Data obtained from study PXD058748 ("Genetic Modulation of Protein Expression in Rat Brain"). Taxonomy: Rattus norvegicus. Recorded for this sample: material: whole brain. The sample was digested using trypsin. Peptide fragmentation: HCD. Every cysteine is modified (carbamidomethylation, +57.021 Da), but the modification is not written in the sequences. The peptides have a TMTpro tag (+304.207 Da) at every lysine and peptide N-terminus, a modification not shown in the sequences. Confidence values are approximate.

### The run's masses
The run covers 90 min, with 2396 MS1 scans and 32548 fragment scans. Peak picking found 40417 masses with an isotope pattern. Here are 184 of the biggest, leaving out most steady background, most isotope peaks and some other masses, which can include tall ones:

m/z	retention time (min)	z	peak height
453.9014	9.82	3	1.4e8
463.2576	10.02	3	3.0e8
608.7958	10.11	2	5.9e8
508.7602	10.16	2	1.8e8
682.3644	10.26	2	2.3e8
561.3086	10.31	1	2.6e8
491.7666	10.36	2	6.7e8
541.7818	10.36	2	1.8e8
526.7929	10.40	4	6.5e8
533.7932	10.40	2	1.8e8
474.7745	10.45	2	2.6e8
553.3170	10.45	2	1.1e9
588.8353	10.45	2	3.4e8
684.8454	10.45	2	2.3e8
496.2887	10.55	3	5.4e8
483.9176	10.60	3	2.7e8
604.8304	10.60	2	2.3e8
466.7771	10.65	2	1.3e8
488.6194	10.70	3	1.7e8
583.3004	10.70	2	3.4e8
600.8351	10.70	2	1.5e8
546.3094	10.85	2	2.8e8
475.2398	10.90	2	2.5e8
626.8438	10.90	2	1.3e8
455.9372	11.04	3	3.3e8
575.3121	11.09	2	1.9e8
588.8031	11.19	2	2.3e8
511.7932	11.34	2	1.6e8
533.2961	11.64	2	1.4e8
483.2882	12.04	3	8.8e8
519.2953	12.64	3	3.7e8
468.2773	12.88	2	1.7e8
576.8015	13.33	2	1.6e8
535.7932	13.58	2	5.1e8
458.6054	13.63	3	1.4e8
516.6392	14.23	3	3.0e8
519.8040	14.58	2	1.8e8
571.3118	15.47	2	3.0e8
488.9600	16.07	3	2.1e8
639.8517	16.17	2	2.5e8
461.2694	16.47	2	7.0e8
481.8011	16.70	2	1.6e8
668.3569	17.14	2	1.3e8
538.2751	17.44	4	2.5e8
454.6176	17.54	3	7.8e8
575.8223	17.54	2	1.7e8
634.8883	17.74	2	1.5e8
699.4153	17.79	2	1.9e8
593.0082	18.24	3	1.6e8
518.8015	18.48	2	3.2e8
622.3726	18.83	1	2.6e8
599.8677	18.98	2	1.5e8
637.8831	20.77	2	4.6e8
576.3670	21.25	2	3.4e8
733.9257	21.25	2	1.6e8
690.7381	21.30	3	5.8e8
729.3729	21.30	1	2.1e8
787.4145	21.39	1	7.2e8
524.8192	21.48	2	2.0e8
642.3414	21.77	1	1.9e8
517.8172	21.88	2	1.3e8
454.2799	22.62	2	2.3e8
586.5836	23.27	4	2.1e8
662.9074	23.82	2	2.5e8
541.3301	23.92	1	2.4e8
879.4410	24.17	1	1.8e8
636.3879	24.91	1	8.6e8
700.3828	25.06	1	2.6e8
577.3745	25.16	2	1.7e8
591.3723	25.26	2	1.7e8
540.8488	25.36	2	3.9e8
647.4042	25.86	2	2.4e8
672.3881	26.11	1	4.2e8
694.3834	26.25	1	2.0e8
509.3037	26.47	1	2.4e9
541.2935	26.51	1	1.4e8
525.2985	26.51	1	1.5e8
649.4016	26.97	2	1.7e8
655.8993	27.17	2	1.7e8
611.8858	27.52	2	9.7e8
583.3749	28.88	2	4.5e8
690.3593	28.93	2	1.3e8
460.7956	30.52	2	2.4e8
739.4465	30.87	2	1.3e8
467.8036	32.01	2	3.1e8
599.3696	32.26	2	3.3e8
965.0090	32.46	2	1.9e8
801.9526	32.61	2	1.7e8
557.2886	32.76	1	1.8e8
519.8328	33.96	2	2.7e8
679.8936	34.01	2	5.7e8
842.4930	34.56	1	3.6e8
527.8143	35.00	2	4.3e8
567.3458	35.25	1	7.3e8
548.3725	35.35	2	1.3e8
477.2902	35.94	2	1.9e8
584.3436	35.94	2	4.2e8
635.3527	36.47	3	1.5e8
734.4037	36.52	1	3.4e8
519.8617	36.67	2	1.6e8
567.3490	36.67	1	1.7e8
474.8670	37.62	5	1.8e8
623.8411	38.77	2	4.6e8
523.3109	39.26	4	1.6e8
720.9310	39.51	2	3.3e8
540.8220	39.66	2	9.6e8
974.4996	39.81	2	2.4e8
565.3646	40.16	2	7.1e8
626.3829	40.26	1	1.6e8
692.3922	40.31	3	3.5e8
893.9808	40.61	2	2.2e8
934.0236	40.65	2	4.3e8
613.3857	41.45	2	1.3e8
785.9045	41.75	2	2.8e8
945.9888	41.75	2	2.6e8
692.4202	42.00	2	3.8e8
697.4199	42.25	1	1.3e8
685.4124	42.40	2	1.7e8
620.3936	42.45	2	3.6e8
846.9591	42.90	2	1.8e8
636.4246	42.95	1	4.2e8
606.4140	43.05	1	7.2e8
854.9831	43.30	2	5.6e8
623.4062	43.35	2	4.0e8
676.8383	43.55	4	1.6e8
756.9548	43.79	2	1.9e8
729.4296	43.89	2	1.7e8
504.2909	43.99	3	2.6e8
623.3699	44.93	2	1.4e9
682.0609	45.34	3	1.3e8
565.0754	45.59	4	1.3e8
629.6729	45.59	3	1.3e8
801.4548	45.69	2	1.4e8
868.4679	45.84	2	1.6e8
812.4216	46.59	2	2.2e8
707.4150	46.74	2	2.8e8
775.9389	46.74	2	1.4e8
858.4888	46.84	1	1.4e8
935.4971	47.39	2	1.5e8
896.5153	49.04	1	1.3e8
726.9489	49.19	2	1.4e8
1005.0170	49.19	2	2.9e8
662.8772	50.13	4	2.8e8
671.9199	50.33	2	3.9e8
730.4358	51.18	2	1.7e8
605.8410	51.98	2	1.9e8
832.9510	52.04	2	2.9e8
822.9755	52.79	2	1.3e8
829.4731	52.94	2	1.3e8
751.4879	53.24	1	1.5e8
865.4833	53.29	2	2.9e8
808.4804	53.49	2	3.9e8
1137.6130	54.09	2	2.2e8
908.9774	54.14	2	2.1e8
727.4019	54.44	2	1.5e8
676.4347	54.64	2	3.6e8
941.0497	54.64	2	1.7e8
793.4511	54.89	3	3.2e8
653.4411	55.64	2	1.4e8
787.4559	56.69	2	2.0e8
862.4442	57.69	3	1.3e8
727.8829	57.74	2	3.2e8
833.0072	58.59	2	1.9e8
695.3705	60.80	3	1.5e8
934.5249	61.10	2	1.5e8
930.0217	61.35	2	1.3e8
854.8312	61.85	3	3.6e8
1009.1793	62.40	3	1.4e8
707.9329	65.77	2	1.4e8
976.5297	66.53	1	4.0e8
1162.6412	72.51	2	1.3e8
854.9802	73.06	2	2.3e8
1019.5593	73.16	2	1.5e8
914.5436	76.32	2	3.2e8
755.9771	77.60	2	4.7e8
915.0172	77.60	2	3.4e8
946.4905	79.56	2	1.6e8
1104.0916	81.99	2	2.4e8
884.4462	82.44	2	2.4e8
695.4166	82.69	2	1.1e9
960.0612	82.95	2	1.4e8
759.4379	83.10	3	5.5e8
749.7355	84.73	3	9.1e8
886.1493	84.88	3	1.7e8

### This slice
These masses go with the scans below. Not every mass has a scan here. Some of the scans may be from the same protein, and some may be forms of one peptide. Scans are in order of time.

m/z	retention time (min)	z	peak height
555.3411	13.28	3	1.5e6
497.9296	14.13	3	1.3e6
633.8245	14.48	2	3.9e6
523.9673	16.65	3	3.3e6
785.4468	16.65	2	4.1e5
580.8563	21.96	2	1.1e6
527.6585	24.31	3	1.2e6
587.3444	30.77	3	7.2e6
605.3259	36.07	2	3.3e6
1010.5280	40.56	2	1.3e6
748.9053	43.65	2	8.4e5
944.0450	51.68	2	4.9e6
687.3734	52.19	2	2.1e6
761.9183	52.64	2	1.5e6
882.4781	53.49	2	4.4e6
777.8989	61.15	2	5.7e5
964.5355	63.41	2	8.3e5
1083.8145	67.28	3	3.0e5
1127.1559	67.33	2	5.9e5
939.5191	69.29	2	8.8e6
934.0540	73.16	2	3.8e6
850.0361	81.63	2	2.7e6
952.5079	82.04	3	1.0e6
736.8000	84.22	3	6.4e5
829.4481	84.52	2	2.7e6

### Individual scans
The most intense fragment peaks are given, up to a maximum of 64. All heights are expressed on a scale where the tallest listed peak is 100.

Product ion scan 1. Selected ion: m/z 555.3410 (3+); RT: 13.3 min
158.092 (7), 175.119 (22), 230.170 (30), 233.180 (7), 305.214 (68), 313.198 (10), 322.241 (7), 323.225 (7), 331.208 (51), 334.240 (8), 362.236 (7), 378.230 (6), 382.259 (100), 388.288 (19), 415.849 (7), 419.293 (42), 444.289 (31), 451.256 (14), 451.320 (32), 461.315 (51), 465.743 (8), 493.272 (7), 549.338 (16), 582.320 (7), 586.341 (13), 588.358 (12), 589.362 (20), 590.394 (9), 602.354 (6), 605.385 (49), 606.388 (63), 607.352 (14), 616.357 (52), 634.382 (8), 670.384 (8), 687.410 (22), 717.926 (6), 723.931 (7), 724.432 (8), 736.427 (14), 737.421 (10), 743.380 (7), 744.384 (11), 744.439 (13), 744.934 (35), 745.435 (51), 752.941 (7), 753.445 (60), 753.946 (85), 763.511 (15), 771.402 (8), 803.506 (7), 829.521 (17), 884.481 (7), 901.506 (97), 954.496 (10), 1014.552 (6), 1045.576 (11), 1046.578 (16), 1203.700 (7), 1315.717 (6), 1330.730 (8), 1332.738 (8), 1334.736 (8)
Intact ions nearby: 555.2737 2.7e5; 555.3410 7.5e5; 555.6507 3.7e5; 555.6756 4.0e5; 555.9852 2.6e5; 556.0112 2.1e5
Best match: RPEVDGVRK
Reliability: 0.95
From: Putative hydrolase DDAH2 (Ddah2, Q6MG60)
Identified fragments:
m/z 305.214: cleaved tag
m/z 313.198: internal GVR
m/z 382.259: y4(2+)
m/z 451.256: b5(2+)
m/z 451.320: y1
m/z 461.315: b1
m/z 549.338: precursor-H2O(3+)
m/z 590.394: y2-NH3
m/z 602.354: y8(2+)
m/z 607.352: b8(2+)
m/z 670.384: b3-NH3
m/z 687.410: b3
m/z 763.511: y4
m/z 884.481: b5-NH3
m/z 901.506: b5
m/z 1203.700: y8

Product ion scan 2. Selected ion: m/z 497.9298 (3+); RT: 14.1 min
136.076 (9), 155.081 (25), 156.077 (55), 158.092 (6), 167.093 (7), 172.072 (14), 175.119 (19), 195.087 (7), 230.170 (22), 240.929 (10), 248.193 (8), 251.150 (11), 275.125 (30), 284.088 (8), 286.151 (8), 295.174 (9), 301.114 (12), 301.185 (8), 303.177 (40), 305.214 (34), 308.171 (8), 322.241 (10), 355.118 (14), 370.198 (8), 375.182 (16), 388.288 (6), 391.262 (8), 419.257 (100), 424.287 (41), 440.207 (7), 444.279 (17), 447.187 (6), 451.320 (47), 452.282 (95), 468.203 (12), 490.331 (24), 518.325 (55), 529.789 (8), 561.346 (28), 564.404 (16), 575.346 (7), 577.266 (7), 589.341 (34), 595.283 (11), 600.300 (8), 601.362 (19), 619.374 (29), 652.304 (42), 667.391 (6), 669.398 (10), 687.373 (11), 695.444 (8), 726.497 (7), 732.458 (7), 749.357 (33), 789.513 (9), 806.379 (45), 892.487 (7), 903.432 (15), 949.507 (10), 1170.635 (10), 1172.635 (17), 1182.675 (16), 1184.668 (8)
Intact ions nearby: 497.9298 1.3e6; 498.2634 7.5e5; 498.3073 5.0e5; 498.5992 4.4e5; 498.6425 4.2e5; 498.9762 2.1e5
Best match: FHPGPGYEQR
Reliability: 0.90
From: Prostaglandin F2 receptor negative regulator (Ptgfrn, Q62786)
Identified fragments:
m/z 136.076: immonium Y
m/z 158.092: y1-NH3
m/z 175.119: y1
m/z 286.151: y2-NH3
m/z 295.174: b2(2+)
m/z 303.177: y2
m/z 305.214: cleaved tag
m/z 375.182: y6(2+)
m/z 424.287: a1
m/z 447.187: internal PGYE
m/z 452.282: b1
m/z 561.346: a2
m/z 577.266: y4-H2O
m/z 589.341: b2
m/z 595.283: y4
m/z 652.304: y5
m/z 749.357: y6
m/z 806.379: y7
m/z 903.432: y8

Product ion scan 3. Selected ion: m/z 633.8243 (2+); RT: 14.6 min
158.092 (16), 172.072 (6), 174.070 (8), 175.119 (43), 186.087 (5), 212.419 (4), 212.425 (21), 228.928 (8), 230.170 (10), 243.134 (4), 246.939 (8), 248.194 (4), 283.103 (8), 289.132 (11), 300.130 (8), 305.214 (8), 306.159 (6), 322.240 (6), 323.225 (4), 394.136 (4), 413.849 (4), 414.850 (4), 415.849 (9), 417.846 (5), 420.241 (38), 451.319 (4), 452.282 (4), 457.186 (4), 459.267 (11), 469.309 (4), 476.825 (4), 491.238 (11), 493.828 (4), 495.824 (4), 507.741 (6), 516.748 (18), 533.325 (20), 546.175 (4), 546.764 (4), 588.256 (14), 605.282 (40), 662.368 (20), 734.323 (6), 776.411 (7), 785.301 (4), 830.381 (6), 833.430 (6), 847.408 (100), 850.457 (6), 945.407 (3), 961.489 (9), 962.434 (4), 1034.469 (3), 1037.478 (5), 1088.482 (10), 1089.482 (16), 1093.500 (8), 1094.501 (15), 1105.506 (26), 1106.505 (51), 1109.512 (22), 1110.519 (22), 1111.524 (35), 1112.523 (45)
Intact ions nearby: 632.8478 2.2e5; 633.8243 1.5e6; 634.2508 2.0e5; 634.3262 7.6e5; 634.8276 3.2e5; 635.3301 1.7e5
Best match: DLENGQMR
Reliability: 0.99
From: Apoptosis-inducing factor 3 (Aifm3, D3ZF03)
Identified fragments:
m/z 158.092: y1-NH3
m/z 172.072: internal NG
m/z 175.119: y1
m/z 186.087: internal GQ
m/z 243.134: internal LE
m/z 289.132: y2-NH3
m/z 300.130: internal NGQ
m/z 305.214: cleaved tag
m/z 306.159: y2
m/z 420.241: b1
m/z 491.238: y4
m/z 533.325: b2
m/z 588.256: y5-NH3
m/z 605.282: y5
m/z 662.368: b3
m/z 734.323: y6
m/z 776.411: b4
m/z 830.381: y7-NH3
m/z 833.430: b5
m/z 847.408: y7
m/z 961.489: b6

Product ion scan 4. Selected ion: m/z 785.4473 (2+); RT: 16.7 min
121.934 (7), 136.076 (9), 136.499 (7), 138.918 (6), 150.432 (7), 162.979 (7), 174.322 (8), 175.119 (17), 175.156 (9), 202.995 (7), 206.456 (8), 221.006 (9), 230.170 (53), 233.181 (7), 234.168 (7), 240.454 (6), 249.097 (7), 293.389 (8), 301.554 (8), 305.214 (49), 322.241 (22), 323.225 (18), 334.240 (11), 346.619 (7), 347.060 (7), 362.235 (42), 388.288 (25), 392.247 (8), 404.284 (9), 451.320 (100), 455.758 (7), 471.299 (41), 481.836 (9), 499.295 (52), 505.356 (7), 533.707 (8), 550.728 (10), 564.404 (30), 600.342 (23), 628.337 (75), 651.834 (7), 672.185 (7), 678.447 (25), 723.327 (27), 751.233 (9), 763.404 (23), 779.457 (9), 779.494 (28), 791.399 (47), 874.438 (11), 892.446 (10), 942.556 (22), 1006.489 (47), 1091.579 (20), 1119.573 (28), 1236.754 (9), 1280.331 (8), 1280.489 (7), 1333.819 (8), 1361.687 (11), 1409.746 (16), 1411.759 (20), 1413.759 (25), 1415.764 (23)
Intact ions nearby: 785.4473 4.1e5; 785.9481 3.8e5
Best match: GHEYTNIK
Reliability: 0.99
From: Tyrosine-protein phosphatase non-receptor type 11 (Ptpn11, P41499)
Identified fragments:
m/z 136.076: immonium Y
m/z 305.214: cleaved tag
m/z 334.240: a1
m/z 362.235: b1
m/z 451.320: y1
m/z 471.299: a2
m/z 499.295: b2
m/z 564.404: y2
m/z 600.342: a3
m/z 628.337: b3
m/z 678.447: y3
m/z 763.404: a4
m/z 779.494: y4
m/z 791.399: b4
m/z 874.438: b5-H2O
m/z 892.446: b5
m/z 942.556: y5
m/z 1006.489: b6
m/z 1091.579: a7
m/z 1119.573: b7

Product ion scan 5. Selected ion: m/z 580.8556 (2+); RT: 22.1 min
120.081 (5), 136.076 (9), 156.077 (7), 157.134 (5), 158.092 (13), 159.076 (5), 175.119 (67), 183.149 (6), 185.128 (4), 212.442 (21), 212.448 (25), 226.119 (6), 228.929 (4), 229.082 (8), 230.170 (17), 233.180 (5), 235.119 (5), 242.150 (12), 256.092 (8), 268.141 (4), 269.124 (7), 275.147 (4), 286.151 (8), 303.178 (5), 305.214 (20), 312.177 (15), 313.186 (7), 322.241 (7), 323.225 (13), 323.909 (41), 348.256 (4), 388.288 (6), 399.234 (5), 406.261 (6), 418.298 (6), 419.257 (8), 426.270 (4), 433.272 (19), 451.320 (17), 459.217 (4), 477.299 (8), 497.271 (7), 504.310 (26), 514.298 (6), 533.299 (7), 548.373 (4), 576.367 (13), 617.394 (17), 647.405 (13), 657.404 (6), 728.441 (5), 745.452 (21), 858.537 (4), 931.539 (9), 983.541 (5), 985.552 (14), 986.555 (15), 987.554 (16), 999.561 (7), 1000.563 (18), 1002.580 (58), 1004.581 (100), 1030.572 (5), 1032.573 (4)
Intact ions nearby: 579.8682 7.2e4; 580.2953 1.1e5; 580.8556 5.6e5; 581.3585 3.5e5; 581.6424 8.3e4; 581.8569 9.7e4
Best match: QALQLQR
Reliability: 0.90
From: Apoptosis-inducing factor 3 (Aifm3, D3ZF03)
Identified fragments:
m/z 158.092: y1-NH3
m/z 175.119: y1
m/z 286.151: y2-NH3
m/z 303.178: y2
m/z 305.214: cleaved tag
m/z 313.186: internal ALQ
m/z 399.234: y3-NH3
m/z 426.270: internal ALQL
m/z 433.272: b1
m/z 504.310: b2
m/z 617.394: b3
m/z 657.404: y5
m/z 728.441: y6
m/z 745.452: b4
m/z 858.537: b5

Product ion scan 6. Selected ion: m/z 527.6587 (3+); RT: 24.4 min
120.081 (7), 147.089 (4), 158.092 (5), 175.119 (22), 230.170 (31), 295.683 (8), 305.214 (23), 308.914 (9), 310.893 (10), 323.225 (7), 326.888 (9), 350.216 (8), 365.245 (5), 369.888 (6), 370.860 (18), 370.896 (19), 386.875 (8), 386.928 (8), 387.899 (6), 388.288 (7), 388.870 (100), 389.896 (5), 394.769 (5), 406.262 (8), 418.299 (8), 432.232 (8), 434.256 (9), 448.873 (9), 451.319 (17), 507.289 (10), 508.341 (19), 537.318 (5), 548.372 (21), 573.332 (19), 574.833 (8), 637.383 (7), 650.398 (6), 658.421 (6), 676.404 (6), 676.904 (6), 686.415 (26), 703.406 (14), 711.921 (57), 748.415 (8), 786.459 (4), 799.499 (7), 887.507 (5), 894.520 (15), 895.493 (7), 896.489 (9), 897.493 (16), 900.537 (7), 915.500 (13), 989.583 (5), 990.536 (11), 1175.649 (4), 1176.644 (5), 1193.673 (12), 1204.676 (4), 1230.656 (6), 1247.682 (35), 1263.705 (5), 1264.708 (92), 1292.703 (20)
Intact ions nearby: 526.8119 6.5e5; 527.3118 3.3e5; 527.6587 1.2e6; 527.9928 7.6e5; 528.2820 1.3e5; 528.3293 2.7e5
Best match: ERLIQEGK
Reliability: 0.98
From: NADH dehydrogenase [ubiquinone] 1 beta subcomplex subunit 4 (Ndufb4l3, A0ABK0LH76)
Identified fragments:
m/z 295.683: b2(2+)
m/z 305.214: cleaved tag
m/z 406.262: a1
m/z 434.256: b1
m/z 451.319: y1
m/z 508.341: y2
m/z 537.318: b6(2+)
m/z 573.332: b2-NH3
m/z 637.383: y3
m/z 686.415: b3-NH3
m/z 748.415: y4-NH3
m/z 799.499: b4-NH3

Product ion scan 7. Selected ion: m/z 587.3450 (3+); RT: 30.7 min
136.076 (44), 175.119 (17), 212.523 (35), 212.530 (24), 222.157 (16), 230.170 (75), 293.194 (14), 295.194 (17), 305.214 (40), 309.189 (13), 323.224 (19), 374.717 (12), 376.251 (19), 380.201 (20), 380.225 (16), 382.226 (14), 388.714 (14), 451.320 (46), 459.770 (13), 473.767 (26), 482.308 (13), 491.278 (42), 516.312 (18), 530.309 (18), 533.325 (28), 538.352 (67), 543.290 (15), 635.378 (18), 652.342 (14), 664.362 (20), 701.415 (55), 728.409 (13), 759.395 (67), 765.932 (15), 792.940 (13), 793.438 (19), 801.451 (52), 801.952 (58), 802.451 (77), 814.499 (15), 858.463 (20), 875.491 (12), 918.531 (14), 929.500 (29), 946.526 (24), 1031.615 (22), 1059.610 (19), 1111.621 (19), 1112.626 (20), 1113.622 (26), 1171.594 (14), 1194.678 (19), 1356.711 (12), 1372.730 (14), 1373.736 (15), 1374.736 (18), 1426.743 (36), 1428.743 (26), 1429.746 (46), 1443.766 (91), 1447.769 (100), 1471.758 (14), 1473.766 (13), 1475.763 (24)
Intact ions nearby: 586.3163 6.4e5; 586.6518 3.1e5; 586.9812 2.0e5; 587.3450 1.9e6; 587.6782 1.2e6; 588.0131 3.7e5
Best match: ADREVAIYSK
Reliability: 0.99
From: Guanine nucleotide-binding protein subunit beta-5 (Gnb5, P62882)
Identified fragments:
m/z 136.076: immonium Y
m/z 305.214: cleaved tag
m/z 376.251: b1
m/z 380.201: b4-NH3(2+)
m/z 388.714: b4(2+)
m/z 451.320: y1
m/z 473.767: b6(2+)
m/z 491.278: b2
m/z 530.309: b7(2+)
m/z 538.352: y2
m/z 635.378: y8(2+)
m/z 701.415: y3
m/z 759.395: b4-NH3
m/z 814.499: y4
m/z 858.463: b5-NH3
m/z 875.491: b5
m/z 918.531: a6
m/z 929.500: b6-NH3
m/z 946.526: b6
m/z 1031.615: a7
m/z 1059.610: b7

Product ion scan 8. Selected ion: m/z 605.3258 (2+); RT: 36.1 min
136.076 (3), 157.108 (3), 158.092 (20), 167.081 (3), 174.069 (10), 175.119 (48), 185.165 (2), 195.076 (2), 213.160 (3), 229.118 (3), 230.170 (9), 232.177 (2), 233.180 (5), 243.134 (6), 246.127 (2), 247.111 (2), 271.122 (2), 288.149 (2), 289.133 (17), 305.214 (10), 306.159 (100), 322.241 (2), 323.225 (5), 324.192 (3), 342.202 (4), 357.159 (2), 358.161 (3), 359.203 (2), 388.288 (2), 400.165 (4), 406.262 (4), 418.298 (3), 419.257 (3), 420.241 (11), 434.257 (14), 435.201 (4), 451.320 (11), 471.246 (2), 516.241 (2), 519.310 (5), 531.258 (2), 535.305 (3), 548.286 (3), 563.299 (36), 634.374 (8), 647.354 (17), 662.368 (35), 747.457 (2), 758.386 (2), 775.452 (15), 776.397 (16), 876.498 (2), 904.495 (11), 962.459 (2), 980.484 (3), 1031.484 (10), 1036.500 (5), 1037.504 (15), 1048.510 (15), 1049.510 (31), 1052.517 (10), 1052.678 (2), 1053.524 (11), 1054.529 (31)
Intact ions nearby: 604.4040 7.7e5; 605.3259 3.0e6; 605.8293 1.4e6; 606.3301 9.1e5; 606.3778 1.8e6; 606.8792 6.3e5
Best match: EEVLEMR
Reliability: 0.99
From: Transforming, acidic coiled-coil containing protein 1 (Tacc1, A0ABK0LGK2)
Identified fragments:
m/z 157.108: y1-H2O
m/z 158.092: y1-NH3
m/z 175.119: y1
m/z 185.165: internal VL-CO
m/z 213.160: internal VL
m/z 229.118: internal EV
m/z 243.134: internal LE
m/z 288.149: y2-H2O
m/z 289.133: y2-NH3
m/z 305.214: cleaved tag
m/z 306.159: y2
m/z 324.192: internal EVL-H2O
m/z 342.202: internal EVL
m/z 406.262: a1
m/z 434.257: b1
m/z 435.201: y3
m/z 471.246: internal EVLE
m/z 531.258: y4-NH3
m/z 535.305: a2
m/z 548.286: y4
m/z 563.299: b2
m/z 634.374: a3
m/z 647.354: y5
m/z 662.368: b3
m/z 747.457: a4
m/z 758.386: y6-H2O
m/z 775.452: b4
m/z 776.397: y6
m/z 876.498: a5
m/z 904.495: b5

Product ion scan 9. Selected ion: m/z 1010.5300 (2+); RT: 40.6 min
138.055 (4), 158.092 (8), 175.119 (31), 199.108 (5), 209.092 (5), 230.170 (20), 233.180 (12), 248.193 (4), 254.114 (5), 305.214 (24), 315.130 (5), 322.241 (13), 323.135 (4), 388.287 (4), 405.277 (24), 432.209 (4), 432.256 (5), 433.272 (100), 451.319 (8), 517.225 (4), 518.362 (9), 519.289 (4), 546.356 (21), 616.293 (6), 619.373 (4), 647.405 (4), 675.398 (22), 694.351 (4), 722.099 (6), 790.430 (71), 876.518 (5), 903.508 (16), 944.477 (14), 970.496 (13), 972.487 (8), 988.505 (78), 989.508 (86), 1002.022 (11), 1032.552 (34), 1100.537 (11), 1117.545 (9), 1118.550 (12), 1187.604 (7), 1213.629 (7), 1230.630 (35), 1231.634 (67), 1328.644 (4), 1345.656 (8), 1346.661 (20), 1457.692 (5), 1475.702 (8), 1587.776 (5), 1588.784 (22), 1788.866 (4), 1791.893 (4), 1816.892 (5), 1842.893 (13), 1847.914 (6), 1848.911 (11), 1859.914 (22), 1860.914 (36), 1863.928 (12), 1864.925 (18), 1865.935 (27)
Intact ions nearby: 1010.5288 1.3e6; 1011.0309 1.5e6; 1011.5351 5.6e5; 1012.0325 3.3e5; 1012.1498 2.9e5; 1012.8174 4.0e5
Best match: QLEDIEPTPSSSSAVR
Reliability: 0.99
From: WD repeat-containing protein 70 (Wdr70, Q5EB92)
Identified fragments:
m/z 158.092: y1-NH3
m/z 175.119: y1
m/z 199.108: internal PT
m/z 305.214: cleaved tag
m/z 405.277: a1
m/z 432.256: y4
m/z 433.272: b1
m/z 517.225: internal PSSSSA
m/z 518.362: a2
m/z 519.289: y5
m/z 546.356: b2
m/z 647.405: a3
m/z 675.398: b3
m/z 790.430: b4
m/z 903.508: b5
m/z 970.496: y10-H2O
m/z 988.505: y10
m/z 989.508: y10 isotope
m/z 1002.022: precursor-NH3(2+)
m/z 1032.552: b6
m/z 1117.545: y11
m/z 1118.550: y11 isotope
m/z 1213.629: b8-NH3
m/z 1345.656: y13
m/z 1587.776: y15

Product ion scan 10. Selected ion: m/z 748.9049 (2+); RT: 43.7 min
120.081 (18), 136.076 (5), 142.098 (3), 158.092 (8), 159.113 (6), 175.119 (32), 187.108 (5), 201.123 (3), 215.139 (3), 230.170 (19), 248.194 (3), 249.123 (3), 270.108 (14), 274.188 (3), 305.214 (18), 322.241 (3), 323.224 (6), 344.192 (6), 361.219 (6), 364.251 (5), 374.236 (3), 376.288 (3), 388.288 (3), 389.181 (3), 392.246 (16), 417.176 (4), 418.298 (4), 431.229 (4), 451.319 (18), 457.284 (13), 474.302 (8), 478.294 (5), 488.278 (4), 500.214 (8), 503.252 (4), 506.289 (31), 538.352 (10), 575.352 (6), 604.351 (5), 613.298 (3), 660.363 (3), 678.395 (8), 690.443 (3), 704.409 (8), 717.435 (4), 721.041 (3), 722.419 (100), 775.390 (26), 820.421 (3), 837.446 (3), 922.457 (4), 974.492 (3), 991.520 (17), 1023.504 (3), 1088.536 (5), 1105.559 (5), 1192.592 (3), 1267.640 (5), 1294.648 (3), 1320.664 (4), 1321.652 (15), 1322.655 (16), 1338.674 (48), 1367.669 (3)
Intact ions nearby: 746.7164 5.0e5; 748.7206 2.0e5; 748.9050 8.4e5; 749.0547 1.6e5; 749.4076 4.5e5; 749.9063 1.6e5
Best match: SNPGDFTLSVR
Reliability: 0.99
From: Tyrosine-protein phosphatase non-receptor type 11 (Ptpn11, P41499)
Identified fragments:
m/z 120.081: immonium F
m/z 158.092: y1-NH3
m/z 159.113: internal SV-CO
m/z 175.119: y1
m/z 187.108: internal SV
m/z 201.123: internal LS
m/z 215.139: internal TL
m/z 249.123: internal FT
m/z 270.108: internal PGD
m/z 274.188: y2
m/z 305.214: cleaved tag
m/z 344.192: y3-NH3
m/z 361.219: y3
m/z 364.251: a1
m/z 392.246: b1
m/z 417.176: internal PGDF
m/z 474.302: y4
m/z 478.294: a2
m/z 488.278: b2-H2O
m/z 506.289: b2
m/z 575.352: y5
m/z 660.363: b4
m/z 704.409: y6-H2O
m/z 722.419: y6
m/z 775.390: b5
m/z 820.421: y7-NH3
m/z 837.446: y7
m/z 922.457: b6
m/z 974.492: y9-NH3
m/z 991.520: y9
m/z 1023.504: b7
m/z 1088.536: y10-NH3
m/z 1105.559: y10

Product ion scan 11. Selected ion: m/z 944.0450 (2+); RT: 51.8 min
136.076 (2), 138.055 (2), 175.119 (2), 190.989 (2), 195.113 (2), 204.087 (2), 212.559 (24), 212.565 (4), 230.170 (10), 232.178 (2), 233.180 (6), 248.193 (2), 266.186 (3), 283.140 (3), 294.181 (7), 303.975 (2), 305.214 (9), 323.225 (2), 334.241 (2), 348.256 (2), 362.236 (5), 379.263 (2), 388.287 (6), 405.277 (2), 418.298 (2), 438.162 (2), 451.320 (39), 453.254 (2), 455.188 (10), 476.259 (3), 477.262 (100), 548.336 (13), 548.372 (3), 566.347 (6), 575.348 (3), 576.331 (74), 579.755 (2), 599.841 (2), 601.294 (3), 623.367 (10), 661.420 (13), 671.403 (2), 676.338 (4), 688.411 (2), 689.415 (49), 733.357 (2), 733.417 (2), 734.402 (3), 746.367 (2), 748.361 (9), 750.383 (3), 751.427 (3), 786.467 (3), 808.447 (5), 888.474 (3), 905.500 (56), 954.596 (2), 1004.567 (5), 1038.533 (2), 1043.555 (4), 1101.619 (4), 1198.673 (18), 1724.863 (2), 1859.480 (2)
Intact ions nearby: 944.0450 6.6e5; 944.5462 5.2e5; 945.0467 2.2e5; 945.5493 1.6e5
Best match: GDVLPPVPGQGDK
Reliability: 0.99
From: Roundabout guidance receptor 2 (Robo2, F1M950)
Identified fragments:
m/z 195.113: internal PP
m/z 283.140: internal PGQ
m/z 294.181: internal PPV
m/z 305.214: cleaved tag
m/z 334.241: a1
m/z 362.236: b1
m/z 451.320: y1
m/z 453.254: y6(2+)
m/z 455.188: internal PGQGD
m/z 477.262: b2
m/z 548.336: a3
m/z 566.347: y2
m/z 576.331: b3
m/z 599.841: y9(2+)
m/z 623.367: y3
m/z 661.420: a4
m/z 671.403: b4-H2O
m/z 689.415: b4
m/z 733.417: y4-H2O
m/z 734.402: y4-NH3
m/z 751.427: y4
m/z 786.467: b5
m/z 808.447: y5
m/z 888.474: y6-NH3
m/z 905.500: y6
m/z 1004.567: y7
m/z 1101.619: y8
m/z 1198.673: y9

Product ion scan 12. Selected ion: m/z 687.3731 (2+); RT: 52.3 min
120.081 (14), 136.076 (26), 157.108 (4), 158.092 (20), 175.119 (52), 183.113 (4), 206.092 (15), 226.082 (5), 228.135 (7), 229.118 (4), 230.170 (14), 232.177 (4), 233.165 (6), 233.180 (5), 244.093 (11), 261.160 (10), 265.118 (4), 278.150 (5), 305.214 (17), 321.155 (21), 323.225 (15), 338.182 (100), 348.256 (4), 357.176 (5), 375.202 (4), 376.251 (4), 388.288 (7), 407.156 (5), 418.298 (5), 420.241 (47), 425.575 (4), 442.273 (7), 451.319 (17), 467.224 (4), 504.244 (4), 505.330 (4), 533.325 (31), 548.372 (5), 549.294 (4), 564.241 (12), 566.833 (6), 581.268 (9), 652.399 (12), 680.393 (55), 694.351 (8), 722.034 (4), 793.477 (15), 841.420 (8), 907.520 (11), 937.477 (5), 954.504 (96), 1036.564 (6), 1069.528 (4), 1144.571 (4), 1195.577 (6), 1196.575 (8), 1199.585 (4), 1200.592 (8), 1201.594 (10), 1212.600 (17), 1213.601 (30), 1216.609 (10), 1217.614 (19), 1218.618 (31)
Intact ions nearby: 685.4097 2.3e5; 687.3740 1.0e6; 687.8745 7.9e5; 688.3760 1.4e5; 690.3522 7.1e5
Best match: DLFINEYR
Reliability: 0.99
From: Anaphase-promoting complex subunit 2 (Anapc2, F7EWF8)
Identified fragments:
m/z 120.081: immonium F
m/z 136.076: immonium Y
m/z 157.108: y1-H2O
m/z 158.092: y1-NH3
m/z 175.119: y1
m/z 226.082: internal NE-H2O
m/z 228.135: internal IN
m/z 233.165: internal LF-CO
m/z 244.093: internal NE
m/z 261.160: internal LF
m/z 305.214: cleaved tag
m/z 321.155: y2-NH3
m/z 338.182: y2
m/z 357.176: internal INE
m/z 375.202: internal FIN
m/z 407.156: internal NEY
m/z 420.241: b1
m/z 467.224: y3
m/z 504.244: internal FINE
m/z 505.330: a2
m/z 533.325: b2
m/z 564.241: y4-NH3
m/z 581.268: y4
m/z 652.399: a3
m/z 680.393: b3
m/z 694.351: y5
m/z 793.477: b4
m/z 841.420: y6
m/z 907.520: b5
m/z 937.477: y7-NH3
m/z 954.504: y7
m/z 1036.564: b6

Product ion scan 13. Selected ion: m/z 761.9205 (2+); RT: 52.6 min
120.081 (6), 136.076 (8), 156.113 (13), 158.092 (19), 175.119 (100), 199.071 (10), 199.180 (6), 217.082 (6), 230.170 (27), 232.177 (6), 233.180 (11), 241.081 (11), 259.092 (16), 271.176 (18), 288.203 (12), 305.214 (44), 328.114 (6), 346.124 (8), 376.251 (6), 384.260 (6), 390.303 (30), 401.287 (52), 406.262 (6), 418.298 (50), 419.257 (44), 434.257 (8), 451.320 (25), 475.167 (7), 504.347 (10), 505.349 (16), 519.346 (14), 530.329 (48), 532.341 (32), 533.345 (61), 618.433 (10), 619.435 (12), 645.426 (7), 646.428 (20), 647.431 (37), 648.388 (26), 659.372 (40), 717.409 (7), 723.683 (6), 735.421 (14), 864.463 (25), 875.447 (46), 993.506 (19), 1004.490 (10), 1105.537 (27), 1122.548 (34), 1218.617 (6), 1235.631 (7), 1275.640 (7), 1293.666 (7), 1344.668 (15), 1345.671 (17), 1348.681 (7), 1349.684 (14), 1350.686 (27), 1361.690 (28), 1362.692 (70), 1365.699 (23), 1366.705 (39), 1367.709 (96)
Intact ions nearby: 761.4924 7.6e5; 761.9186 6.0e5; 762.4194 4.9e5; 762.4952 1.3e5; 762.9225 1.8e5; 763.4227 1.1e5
Best match: LTESEEELLR
Reliability: 0.99
From: Protein ZNF365 (Znf365, Q5PQS2)
Identified fragments:
m/z 158.092: y1-NH3
m/z 175.119: y1
m/z 199.071: internal ES-H2O
m/z 217.082: internal ES
m/z 241.081: internal EE-H2O
m/z 259.092: internal EE
m/z 271.176: y2-NH3
m/z 288.203: y2
m/z 305.214: cleaved tag
m/z 328.114: internal ESE-H2O
m/z 346.124: internal ESE
m/z 384.260: y3-NH3
m/z 390.303: a1
m/z 401.287: y3
m/z 418.298: b1
m/z 475.167: internal ESEE
m/z 519.346: b2
m/z 530.329: y4
m/z 648.388: b3
m/z 659.372: y5
m/z 717.409: b4-H2O
m/z 735.421: b4
m/z 864.463: b5
m/z 875.447: y7
m/z 993.506: b6
m/z 1004.490: y8
m/z 1105.537: y9
m/z 1122.548: b7
m/z 1235.631: b8

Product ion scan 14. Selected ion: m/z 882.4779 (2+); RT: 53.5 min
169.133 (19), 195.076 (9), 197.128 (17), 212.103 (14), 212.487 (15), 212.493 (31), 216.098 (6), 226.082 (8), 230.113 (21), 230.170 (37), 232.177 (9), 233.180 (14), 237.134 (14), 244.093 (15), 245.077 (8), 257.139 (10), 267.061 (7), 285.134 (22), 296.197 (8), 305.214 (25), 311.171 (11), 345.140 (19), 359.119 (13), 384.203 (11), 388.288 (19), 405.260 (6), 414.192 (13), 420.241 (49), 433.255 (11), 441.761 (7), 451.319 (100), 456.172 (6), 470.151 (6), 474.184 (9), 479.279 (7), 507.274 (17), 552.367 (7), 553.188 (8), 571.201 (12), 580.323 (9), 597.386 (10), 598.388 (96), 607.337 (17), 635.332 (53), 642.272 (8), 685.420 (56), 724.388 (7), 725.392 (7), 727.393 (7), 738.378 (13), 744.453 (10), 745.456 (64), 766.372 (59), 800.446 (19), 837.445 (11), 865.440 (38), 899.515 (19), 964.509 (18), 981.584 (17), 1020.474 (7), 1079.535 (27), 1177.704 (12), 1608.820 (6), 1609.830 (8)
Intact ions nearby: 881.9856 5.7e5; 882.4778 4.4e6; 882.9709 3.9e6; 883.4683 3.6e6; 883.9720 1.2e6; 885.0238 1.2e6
Best match: DSQMVVDSFK
Reliability: 0.99
From: Formin-binding protein 1-like (Fnbp1l, Q2HWF0)
Identified fragments:
m/z 216.098: internal SQ
m/z 305.214: cleaved tag
m/z 420.241: b1
m/z 451.319: y1
m/z 479.279: a2
m/z 507.274: b2
m/z 598.388: y2
m/z 607.337: a3
m/z 635.332: b3
m/z 685.420: y3
m/z 738.378: a4
m/z 766.372: b4
m/z 800.446: y4
m/z 837.445: a5
m/z 865.440: b5
m/z 899.515: y5
m/z 964.509: b6
m/z 1079.535: b7

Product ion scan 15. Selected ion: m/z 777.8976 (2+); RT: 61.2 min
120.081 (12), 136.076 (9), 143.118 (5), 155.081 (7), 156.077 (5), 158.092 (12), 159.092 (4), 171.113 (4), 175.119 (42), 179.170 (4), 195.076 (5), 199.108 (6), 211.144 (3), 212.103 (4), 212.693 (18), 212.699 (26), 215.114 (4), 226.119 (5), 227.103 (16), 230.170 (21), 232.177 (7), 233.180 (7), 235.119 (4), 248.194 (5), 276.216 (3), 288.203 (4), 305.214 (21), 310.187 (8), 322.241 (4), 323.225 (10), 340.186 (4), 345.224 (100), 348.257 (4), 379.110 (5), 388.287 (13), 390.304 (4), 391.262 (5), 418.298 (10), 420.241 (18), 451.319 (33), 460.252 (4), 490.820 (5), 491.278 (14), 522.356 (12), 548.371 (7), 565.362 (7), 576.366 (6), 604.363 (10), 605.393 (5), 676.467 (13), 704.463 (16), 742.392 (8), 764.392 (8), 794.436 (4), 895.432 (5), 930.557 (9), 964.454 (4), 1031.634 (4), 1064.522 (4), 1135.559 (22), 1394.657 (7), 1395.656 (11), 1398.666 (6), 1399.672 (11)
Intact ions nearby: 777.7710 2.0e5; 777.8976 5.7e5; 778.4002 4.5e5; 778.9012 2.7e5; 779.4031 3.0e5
Best match: DAICMSLDGLR
Reliability: 0.99
From: ARFGEF family member 3 (Arfgef3, A0A8I5ZMK5)
Identified fragments:
m/z 158.092: y1-NH3
m/z 175.119: y1
m/z 288.203: y2
m/z 305.214: cleaved tag
m/z 345.224: y3
m/z 379.110: internal CMS
m/z 420.241: b1
m/z 460.252: y4
m/z 491.278: b2
m/z 576.366: a3
m/z 604.363: b3
m/z 764.392: b4
m/z 895.432: b5
m/z 964.454: b6-H2O
m/z 1064.522: y9
m/z 1135.559: y10

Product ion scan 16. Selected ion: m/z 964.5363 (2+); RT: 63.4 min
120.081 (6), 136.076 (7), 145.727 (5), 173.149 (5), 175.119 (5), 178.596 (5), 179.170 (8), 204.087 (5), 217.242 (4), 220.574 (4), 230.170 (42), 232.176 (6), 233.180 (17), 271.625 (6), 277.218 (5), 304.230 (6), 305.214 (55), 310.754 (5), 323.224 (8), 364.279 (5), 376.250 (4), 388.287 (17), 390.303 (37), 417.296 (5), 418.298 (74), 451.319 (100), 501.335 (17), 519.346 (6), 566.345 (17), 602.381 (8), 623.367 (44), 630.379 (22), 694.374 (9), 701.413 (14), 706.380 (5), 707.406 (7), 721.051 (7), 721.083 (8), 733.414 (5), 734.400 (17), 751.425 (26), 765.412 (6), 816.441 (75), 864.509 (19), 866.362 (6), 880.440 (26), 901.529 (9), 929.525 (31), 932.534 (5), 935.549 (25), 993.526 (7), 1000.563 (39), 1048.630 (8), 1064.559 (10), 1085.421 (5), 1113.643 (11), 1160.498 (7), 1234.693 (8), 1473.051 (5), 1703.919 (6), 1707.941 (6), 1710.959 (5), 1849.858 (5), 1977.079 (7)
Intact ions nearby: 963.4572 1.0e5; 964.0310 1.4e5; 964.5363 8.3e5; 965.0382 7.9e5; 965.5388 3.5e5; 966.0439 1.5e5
Best match: LM[Oxidation]EADIAIQGDK
Reliability: 0.99
From: Spectrin beta chain (LOC314251, A6HCB4)
Identified fragments:
m/z 305.214: cleaved tag
m/z 390.303: a1
m/z 418.298: b1
m/z 451.319: y1
m/z 501.335: b2-CH4SO
m/z 566.345: y2
m/z 623.367: y3
m/z 630.379: b3-CH4SO
m/z 694.374: b3
m/z 701.413: b4-CH4SO
m/z 733.414: y4-H2O
m/z 734.400: y4-NH3
m/z 751.425: y4
m/z 765.412: b4
m/z 816.441: b5-CH4SO
m/z 864.509: y5
m/z 880.440: b5
m/z 929.525: b6-CH4SO
m/z 932.534: precursor-CH4SO(2+)
m/z 935.549: y6
m/z 993.526: b6
m/z 1000.563: b7-CH4SO
m/z 1048.630: y7
m/z 1064.559: b7
m/z 1113.643: b8-CH4SO
m/z 1234.693: y9

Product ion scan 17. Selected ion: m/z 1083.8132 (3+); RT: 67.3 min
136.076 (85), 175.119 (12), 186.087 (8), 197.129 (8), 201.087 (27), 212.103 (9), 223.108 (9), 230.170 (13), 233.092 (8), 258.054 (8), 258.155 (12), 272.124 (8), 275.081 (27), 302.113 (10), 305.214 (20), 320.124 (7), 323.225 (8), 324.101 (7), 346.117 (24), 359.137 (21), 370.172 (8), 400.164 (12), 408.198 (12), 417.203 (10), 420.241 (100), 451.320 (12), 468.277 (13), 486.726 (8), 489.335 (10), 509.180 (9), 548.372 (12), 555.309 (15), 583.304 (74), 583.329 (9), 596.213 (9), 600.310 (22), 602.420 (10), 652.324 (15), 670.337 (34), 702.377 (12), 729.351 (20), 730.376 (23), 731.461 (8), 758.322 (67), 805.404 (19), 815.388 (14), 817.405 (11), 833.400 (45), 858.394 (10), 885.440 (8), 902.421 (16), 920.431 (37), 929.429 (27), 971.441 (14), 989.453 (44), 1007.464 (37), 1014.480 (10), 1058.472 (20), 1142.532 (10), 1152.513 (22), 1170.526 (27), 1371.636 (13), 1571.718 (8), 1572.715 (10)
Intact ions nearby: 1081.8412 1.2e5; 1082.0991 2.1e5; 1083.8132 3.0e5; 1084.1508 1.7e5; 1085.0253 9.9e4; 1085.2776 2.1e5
Best match: YDSYSSYCNAVAEAEIEAEEGGVEM[Oxidation]R
Reliability: 0.90
From: Sodium-dependent phosphate transporter 2 (Slc20a2, Q63488)
Identified fragments:
m/z 136.076: immonium Y
m/z 175.119: y1
m/z 258.155: y2-CH4SO
m/z 272.124: internal AEA
m/z 305.214: cleaved tag
m/z 346.117: internal CNA
m/z 468.277: b1
m/z 509.180: internal YCNA
m/z 555.309: a2
m/z 583.304: b2
m/z 600.310: y6-CH4SO
m/z 652.324: b3-H2O
m/z 670.337: b3
m/z 729.351: y7-CH4SO
m/z 805.404: a4
m/z 815.388: b4-H2O
m/z 833.400: b4
m/z 858.394: y8-CH4SO
m/z 902.421: b5-H2O
m/z 920.431: b5
m/z 929.429: y9-CH4SO
m/z 989.453: b6-H2O
m/z 1007.464: b6
m/z 1058.472: y10-CH4SO
m/z 1142.532: a7
m/z 1152.513: b7-H2O
m/z 1170.526: b7
m/z 1371.636: y13-CH4SO
m/z 1571.718: y15-CH4SO
m/z 1572.715: y15-CH4SO isotope

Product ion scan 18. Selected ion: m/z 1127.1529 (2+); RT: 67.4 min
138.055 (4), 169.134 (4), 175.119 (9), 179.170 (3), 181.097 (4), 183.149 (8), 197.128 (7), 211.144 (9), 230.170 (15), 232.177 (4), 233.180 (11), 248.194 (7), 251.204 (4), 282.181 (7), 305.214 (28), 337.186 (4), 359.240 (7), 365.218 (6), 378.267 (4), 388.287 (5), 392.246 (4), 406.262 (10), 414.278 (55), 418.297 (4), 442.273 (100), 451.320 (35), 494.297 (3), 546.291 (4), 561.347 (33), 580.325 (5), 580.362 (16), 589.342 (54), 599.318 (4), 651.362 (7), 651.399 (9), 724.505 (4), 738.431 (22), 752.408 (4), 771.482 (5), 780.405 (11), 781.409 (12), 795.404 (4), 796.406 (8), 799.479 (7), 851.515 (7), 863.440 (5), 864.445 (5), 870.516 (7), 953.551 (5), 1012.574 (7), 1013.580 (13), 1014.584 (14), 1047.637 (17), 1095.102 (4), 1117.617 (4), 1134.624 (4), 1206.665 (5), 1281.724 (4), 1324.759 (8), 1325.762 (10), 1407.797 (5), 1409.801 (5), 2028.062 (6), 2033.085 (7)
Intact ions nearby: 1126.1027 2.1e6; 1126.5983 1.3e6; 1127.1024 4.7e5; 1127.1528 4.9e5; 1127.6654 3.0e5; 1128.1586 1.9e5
Best match: not identified
Seems to contain ions of: TSSAEM[Oxidation]PTIPLGSAVEAIR [z=2] - y1 175.119, y3 359.240, b3 580.325, b4 651.362, b5 780.405, y10 1012.574

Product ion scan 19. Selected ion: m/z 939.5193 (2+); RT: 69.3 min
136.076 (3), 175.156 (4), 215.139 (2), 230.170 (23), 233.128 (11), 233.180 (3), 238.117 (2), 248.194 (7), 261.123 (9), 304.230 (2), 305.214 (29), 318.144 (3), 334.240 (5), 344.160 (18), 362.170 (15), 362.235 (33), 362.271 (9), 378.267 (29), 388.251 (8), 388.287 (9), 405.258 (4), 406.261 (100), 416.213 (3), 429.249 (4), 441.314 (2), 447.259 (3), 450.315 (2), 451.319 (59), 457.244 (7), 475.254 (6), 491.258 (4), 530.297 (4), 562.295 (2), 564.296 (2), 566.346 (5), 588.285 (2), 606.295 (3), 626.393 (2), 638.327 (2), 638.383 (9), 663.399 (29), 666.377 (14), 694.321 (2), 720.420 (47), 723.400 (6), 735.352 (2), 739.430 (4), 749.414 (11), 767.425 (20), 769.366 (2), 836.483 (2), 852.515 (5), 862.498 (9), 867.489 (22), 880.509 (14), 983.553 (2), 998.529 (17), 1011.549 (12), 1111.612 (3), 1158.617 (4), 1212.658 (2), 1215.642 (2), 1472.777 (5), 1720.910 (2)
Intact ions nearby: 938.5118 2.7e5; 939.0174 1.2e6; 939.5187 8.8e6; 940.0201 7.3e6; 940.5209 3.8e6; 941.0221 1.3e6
Best match: TPYTIMFGPDK
Reliability: 0.99
From: Calnexin (Canx, P35565)
Identified fragments:
m/z 136.076: immonium Y
m/z 215.139: internal TI
m/z 233.128: internal PY-CO
m/z 261.123: internal PY
m/z 305.214: cleaved tag
m/z 344.160: internal PYT-H2O
m/z 362.170: internal PYT
m/z 378.267: a1
m/z 406.261: b1
m/z 451.319: y1
m/z 475.254: internal PYTI
m/z 491.258: y6-NH3(2+)
m/z 566.346: y2
m/z 606.295: internal PYTIM
m/z 638.383: a3
m/z 663.399: y3
m/z 666.377: b3
m/z 720.420: y4
m/z 739.430: a4
m/z 749.414: b4-H2O
m/z 767.425: b4
m/z 852.515: a5
m/z 862.498: b5-H2O
m/z 867.489: y5
m/z 880.509: b5
m/z 983.553: a6
m/z 998.529: y6
m/z 1011.549: b6
m/z 1111.612: y7
m/z 1158.617: b7
m/z 1212.658: y8
m/z 1215.642: b8
m/z 1472.777: y10

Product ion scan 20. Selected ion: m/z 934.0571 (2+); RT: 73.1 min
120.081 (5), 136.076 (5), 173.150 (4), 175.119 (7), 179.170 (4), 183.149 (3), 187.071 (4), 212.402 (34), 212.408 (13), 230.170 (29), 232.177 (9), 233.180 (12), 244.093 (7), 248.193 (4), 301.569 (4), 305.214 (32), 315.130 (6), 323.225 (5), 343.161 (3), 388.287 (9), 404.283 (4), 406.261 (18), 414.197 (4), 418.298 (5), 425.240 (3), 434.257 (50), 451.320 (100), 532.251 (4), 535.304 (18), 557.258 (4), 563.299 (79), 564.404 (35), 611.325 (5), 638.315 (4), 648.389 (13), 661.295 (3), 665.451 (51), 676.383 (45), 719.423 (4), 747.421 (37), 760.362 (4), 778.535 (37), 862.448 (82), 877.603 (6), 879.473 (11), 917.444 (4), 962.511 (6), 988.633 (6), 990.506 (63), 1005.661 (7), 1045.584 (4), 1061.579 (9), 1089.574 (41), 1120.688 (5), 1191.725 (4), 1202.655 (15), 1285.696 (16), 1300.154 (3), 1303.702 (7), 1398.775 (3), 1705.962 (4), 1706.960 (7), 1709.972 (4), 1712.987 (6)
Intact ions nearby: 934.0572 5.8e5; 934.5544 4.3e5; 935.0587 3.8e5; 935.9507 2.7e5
Best match: EELADQVLTLK
Reliability: 0.99
From: E3 ubiquitin protein ligase (Rnf20, D3ZYQ9)
Identified fragments:
m/z 187.071: internal AD
m/z 244.093: internal DQ
m/z 305.214: cleaved tag
m/z 315.130: internal ADQ
m/z 343.161: internal DQV
m/z 406.261: a1
m/z 414.197: internal ADQV
m/z 434.257: b1
m/z 451.320: y1
m/z 535.304: a2
m/z 563.299: b2
m/z 564.404: y2
m/z 648.389: a3
m/z 665.451: y3
m/z 676.383: b3
m/z 719.423: a4
m/z 747.421: b4
m/z 778.535: y4
m/z 862.448: b5
m/z 877.603: y5
m/z 962.511: a6
m/z 988.633: y6-NH3
m/z 990.506: b6
m/z 1005.661: y6
m/z 1061.579: a7
m/z 1089.574: b7
m/z 1120.688: y7
m/z 1191.725: y8
m/z 1202.655: b8
m/z 1285.696: b9-H2O
m/z 1303.702: b9
m/z 1398.775: b10-H2O

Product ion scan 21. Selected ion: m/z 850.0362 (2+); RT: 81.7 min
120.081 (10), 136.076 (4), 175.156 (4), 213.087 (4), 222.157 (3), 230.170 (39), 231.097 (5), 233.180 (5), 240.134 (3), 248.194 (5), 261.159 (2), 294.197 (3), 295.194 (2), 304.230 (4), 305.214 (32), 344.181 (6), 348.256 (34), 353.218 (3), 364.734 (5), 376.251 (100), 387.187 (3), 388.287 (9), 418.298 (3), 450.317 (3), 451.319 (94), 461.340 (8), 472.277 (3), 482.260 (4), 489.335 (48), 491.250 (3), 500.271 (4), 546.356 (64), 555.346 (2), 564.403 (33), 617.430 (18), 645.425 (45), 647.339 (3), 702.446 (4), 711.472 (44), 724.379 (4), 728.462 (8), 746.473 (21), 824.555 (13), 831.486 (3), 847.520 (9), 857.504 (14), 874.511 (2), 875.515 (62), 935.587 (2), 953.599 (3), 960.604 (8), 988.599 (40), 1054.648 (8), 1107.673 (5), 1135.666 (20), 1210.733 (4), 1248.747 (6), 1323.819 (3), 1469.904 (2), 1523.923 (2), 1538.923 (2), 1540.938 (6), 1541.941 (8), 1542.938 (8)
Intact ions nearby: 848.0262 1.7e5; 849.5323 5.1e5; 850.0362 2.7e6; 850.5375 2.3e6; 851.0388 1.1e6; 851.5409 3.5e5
Best match: ALGVTEIFIK
Reliability: 0.99
From: Neuroserpin (Serpini1, Q9JLD2)
Identified fragments:
m/z 120.081: immonium F
m/z 213.087: internal TE-H2O
m/z 231.097: internal TE
m/z 261.159: internal IF
m/z 305.214: cleaved tag
m/z 344.181: internal TEI
m/z 348.256: a1
m/z 376.251: b1
m/z 387.187: internal GVTE
m/z 451.319: y1
m/z 461.340: a2
m/z 489.335: b2
m/z 491.250: internal TEIF
m/z 546.356: b3
m/z 564.403: y2
m/z 617.430: a4
m/z 645.425: b4
m/z 711.472: y3
m/z 728.462: b5-H2O
m/z 746.473: b5
m/z 824.555: y4
m/z 847.520: a6
m/z 857.504: b6-H2O
m/z 875.515: b6
m/z 935.587: y5-H2O
m/z 953.599: y5
m/z 960.604: a7
m/z 988.599: b7
m/z 1054.648: y6
m/z 1107.673: a8
m/z 1135.666: b8
m/z 1210.733: y8
m/z 1248.747: b9
m/z 1323.819: y9

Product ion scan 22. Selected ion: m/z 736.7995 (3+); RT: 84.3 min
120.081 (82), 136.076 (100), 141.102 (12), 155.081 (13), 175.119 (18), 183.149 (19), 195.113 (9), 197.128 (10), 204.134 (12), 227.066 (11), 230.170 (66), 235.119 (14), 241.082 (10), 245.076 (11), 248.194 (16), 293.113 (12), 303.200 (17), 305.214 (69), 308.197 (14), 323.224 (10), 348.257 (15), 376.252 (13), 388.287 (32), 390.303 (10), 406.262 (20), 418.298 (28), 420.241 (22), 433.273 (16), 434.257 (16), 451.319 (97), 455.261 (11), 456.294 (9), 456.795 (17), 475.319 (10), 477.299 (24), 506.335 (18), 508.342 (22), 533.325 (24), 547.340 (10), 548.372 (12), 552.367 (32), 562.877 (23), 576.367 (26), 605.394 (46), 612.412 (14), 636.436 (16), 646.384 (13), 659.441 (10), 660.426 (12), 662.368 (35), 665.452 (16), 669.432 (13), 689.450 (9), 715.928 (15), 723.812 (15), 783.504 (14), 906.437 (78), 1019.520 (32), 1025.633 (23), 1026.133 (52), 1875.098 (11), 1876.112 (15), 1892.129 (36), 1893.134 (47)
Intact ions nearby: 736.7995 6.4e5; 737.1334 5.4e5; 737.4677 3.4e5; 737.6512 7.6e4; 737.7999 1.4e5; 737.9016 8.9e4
Best match: TAVLTLIREEIITK
Reliability: 0.99
From: Transforming, acidic coiled-coil containing protein 1 (Tacc1, A0ABK0LGK2)
Identified fragments:
m/z 305.214: cleaved tag
m/z 406.262: b1
m/z 451.319: y1
m/z 477.299: b2
m/z 548.372: a3
m/z 552.367: y2
m/z 576.367: b3
m/z 665.452: y3
m/z 689.450: b4
m/z 715.928: b10(2+)

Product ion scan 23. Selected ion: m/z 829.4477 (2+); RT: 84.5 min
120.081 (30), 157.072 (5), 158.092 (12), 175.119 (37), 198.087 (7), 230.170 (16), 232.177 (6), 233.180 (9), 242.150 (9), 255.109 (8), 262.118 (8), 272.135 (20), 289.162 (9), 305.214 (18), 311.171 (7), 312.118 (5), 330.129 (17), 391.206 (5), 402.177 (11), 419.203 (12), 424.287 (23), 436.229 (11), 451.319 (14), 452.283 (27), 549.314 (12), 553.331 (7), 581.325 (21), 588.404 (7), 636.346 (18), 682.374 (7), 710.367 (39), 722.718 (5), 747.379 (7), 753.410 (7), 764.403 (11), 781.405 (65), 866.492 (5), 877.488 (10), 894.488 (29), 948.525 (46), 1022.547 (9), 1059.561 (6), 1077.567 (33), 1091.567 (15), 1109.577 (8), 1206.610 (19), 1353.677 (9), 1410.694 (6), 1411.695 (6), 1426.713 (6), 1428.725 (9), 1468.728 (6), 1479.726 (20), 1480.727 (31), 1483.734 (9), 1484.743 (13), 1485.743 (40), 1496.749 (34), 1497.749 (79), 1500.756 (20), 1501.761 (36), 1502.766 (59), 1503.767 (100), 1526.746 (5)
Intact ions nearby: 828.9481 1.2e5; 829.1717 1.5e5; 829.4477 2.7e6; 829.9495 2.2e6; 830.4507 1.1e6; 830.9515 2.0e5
Best match: FEEALQSIFNR
Reliability: 0.99
From: Unconventional myosin-Id (Myo1d, Q63357)
Identified fragments:
m/z 120.081: immonium F
m/z 158.092: y1-NH3
m/z 175.119: y1
m/z 242.150: internal LQ
m/z 262.118: internal FN
m/z 272.135: y2-NH3
m/z 289.162: y2
m/z 305.214: cleaved tag
m/z 312.118: internal EEA-H2O
m/z 330.129: internal EEA
m/z 419.203: y3-NH3
m/z 424.287: a1
m/z 436.229: y3
m/z 452.283: b1
m/z 549.314: y4
m/z 553.331: a2
m/z 581.325: b2
m/z 636.346: y5
m/z 682.374: a3
m/z 710.367: b3
m/z 747.379: y6-NH3
m/z 753.410: a4
m/z 764.403: y6
m/z 781.405: b4
m/z 866.492: a5
m/z 877.488: y7
m/z 894.488: b5
m/z 948.525: y8
m/z 1022.547: b6
m/z 1059.561: y9-H2O
m/z 1077.567: y9
m/z 1091.567: b7-H2O
m/z 1109.577: b7
m/z 1206.610: y10

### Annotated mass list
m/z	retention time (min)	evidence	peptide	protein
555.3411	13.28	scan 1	RPEVDGVRK	Ddah2
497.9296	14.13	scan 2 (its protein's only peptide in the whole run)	FHPGPGYEQR	Ptgfrn (rests on one peptide)
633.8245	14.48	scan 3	DLENGQMR	Aifm3
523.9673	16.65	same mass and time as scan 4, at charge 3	GHEYTNIK	Ptpn11
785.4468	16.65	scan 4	GHEYTNIK	Ptpn11
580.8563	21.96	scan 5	QALQLQR	Aifm3
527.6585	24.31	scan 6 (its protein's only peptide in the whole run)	ERLIQEGK	Ndufb4l3 (rests on one peptide)
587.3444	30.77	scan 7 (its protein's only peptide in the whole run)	ADREVAIYSK	Gnb5 (rests on one peptide)
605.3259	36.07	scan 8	EEVLEMR	Tacc1
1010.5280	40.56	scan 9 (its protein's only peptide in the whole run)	QLEDIEPTPSSSSAVR	Wdr70 (rests on one peptide)
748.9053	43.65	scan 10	SNPGDFTLSVR	Ptpn11
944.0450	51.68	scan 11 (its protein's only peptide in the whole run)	GDVLPPVPGQGDK	Robo2 (rests on one peptide)
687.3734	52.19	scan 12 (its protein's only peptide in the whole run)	DLFINEYR	Anapc2 (rests on one peptide)
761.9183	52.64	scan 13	LTESEEELLR	Znf365
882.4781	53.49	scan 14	DSQMVVDSFK	Fnbp1l
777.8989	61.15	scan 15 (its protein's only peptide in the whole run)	DAICMSLDGLR	Arfgef3 (rests on one peptide)
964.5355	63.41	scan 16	LM[Oxidation]EADIAIQGDK	Spectrin beta chain (A6HCB4)
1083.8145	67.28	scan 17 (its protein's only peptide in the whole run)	YDSYSSYCNAVAEAEIEAEEGGVEM[Oxidation]R	Slc20a2 (rests on one peptide)
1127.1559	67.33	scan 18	unknown	-
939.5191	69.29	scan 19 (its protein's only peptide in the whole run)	TPYTIMFGPDK	Canx (rests on one peptide)
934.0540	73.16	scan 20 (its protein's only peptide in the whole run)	EELADQVLTLK	Rnf20 (rests on one peptide)
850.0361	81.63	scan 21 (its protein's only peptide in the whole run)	ALGVTEIFIK	Serpini1 (rests on one peptide)
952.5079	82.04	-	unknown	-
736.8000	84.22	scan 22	TAVLTLIREEIITK	Tacc1
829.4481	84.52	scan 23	FEEALQSIFNR	Myo1d

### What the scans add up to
- Scans 3 and 5: 2 peptides of Apoptosis-inducing factor 3 (Aifm3, D3ZF03). These scans cover residues 77-84 and 170-176 of its 604 residues.
- Scans 4 and 10: 2 peptides of Tyrosine-protein phosphatase non-receptor type 11 (Ptpn11, P41499). These scans cover residues 36-46 and 539-546 of its 593 residues.
- Scans 8 and 22: 2 peptides of Transforming, acidic coiled-coil containing protein 1 (Tacc1, A0ABK0LGK2). These scans cover residues 592-605 and 621-627 of its 793 residues.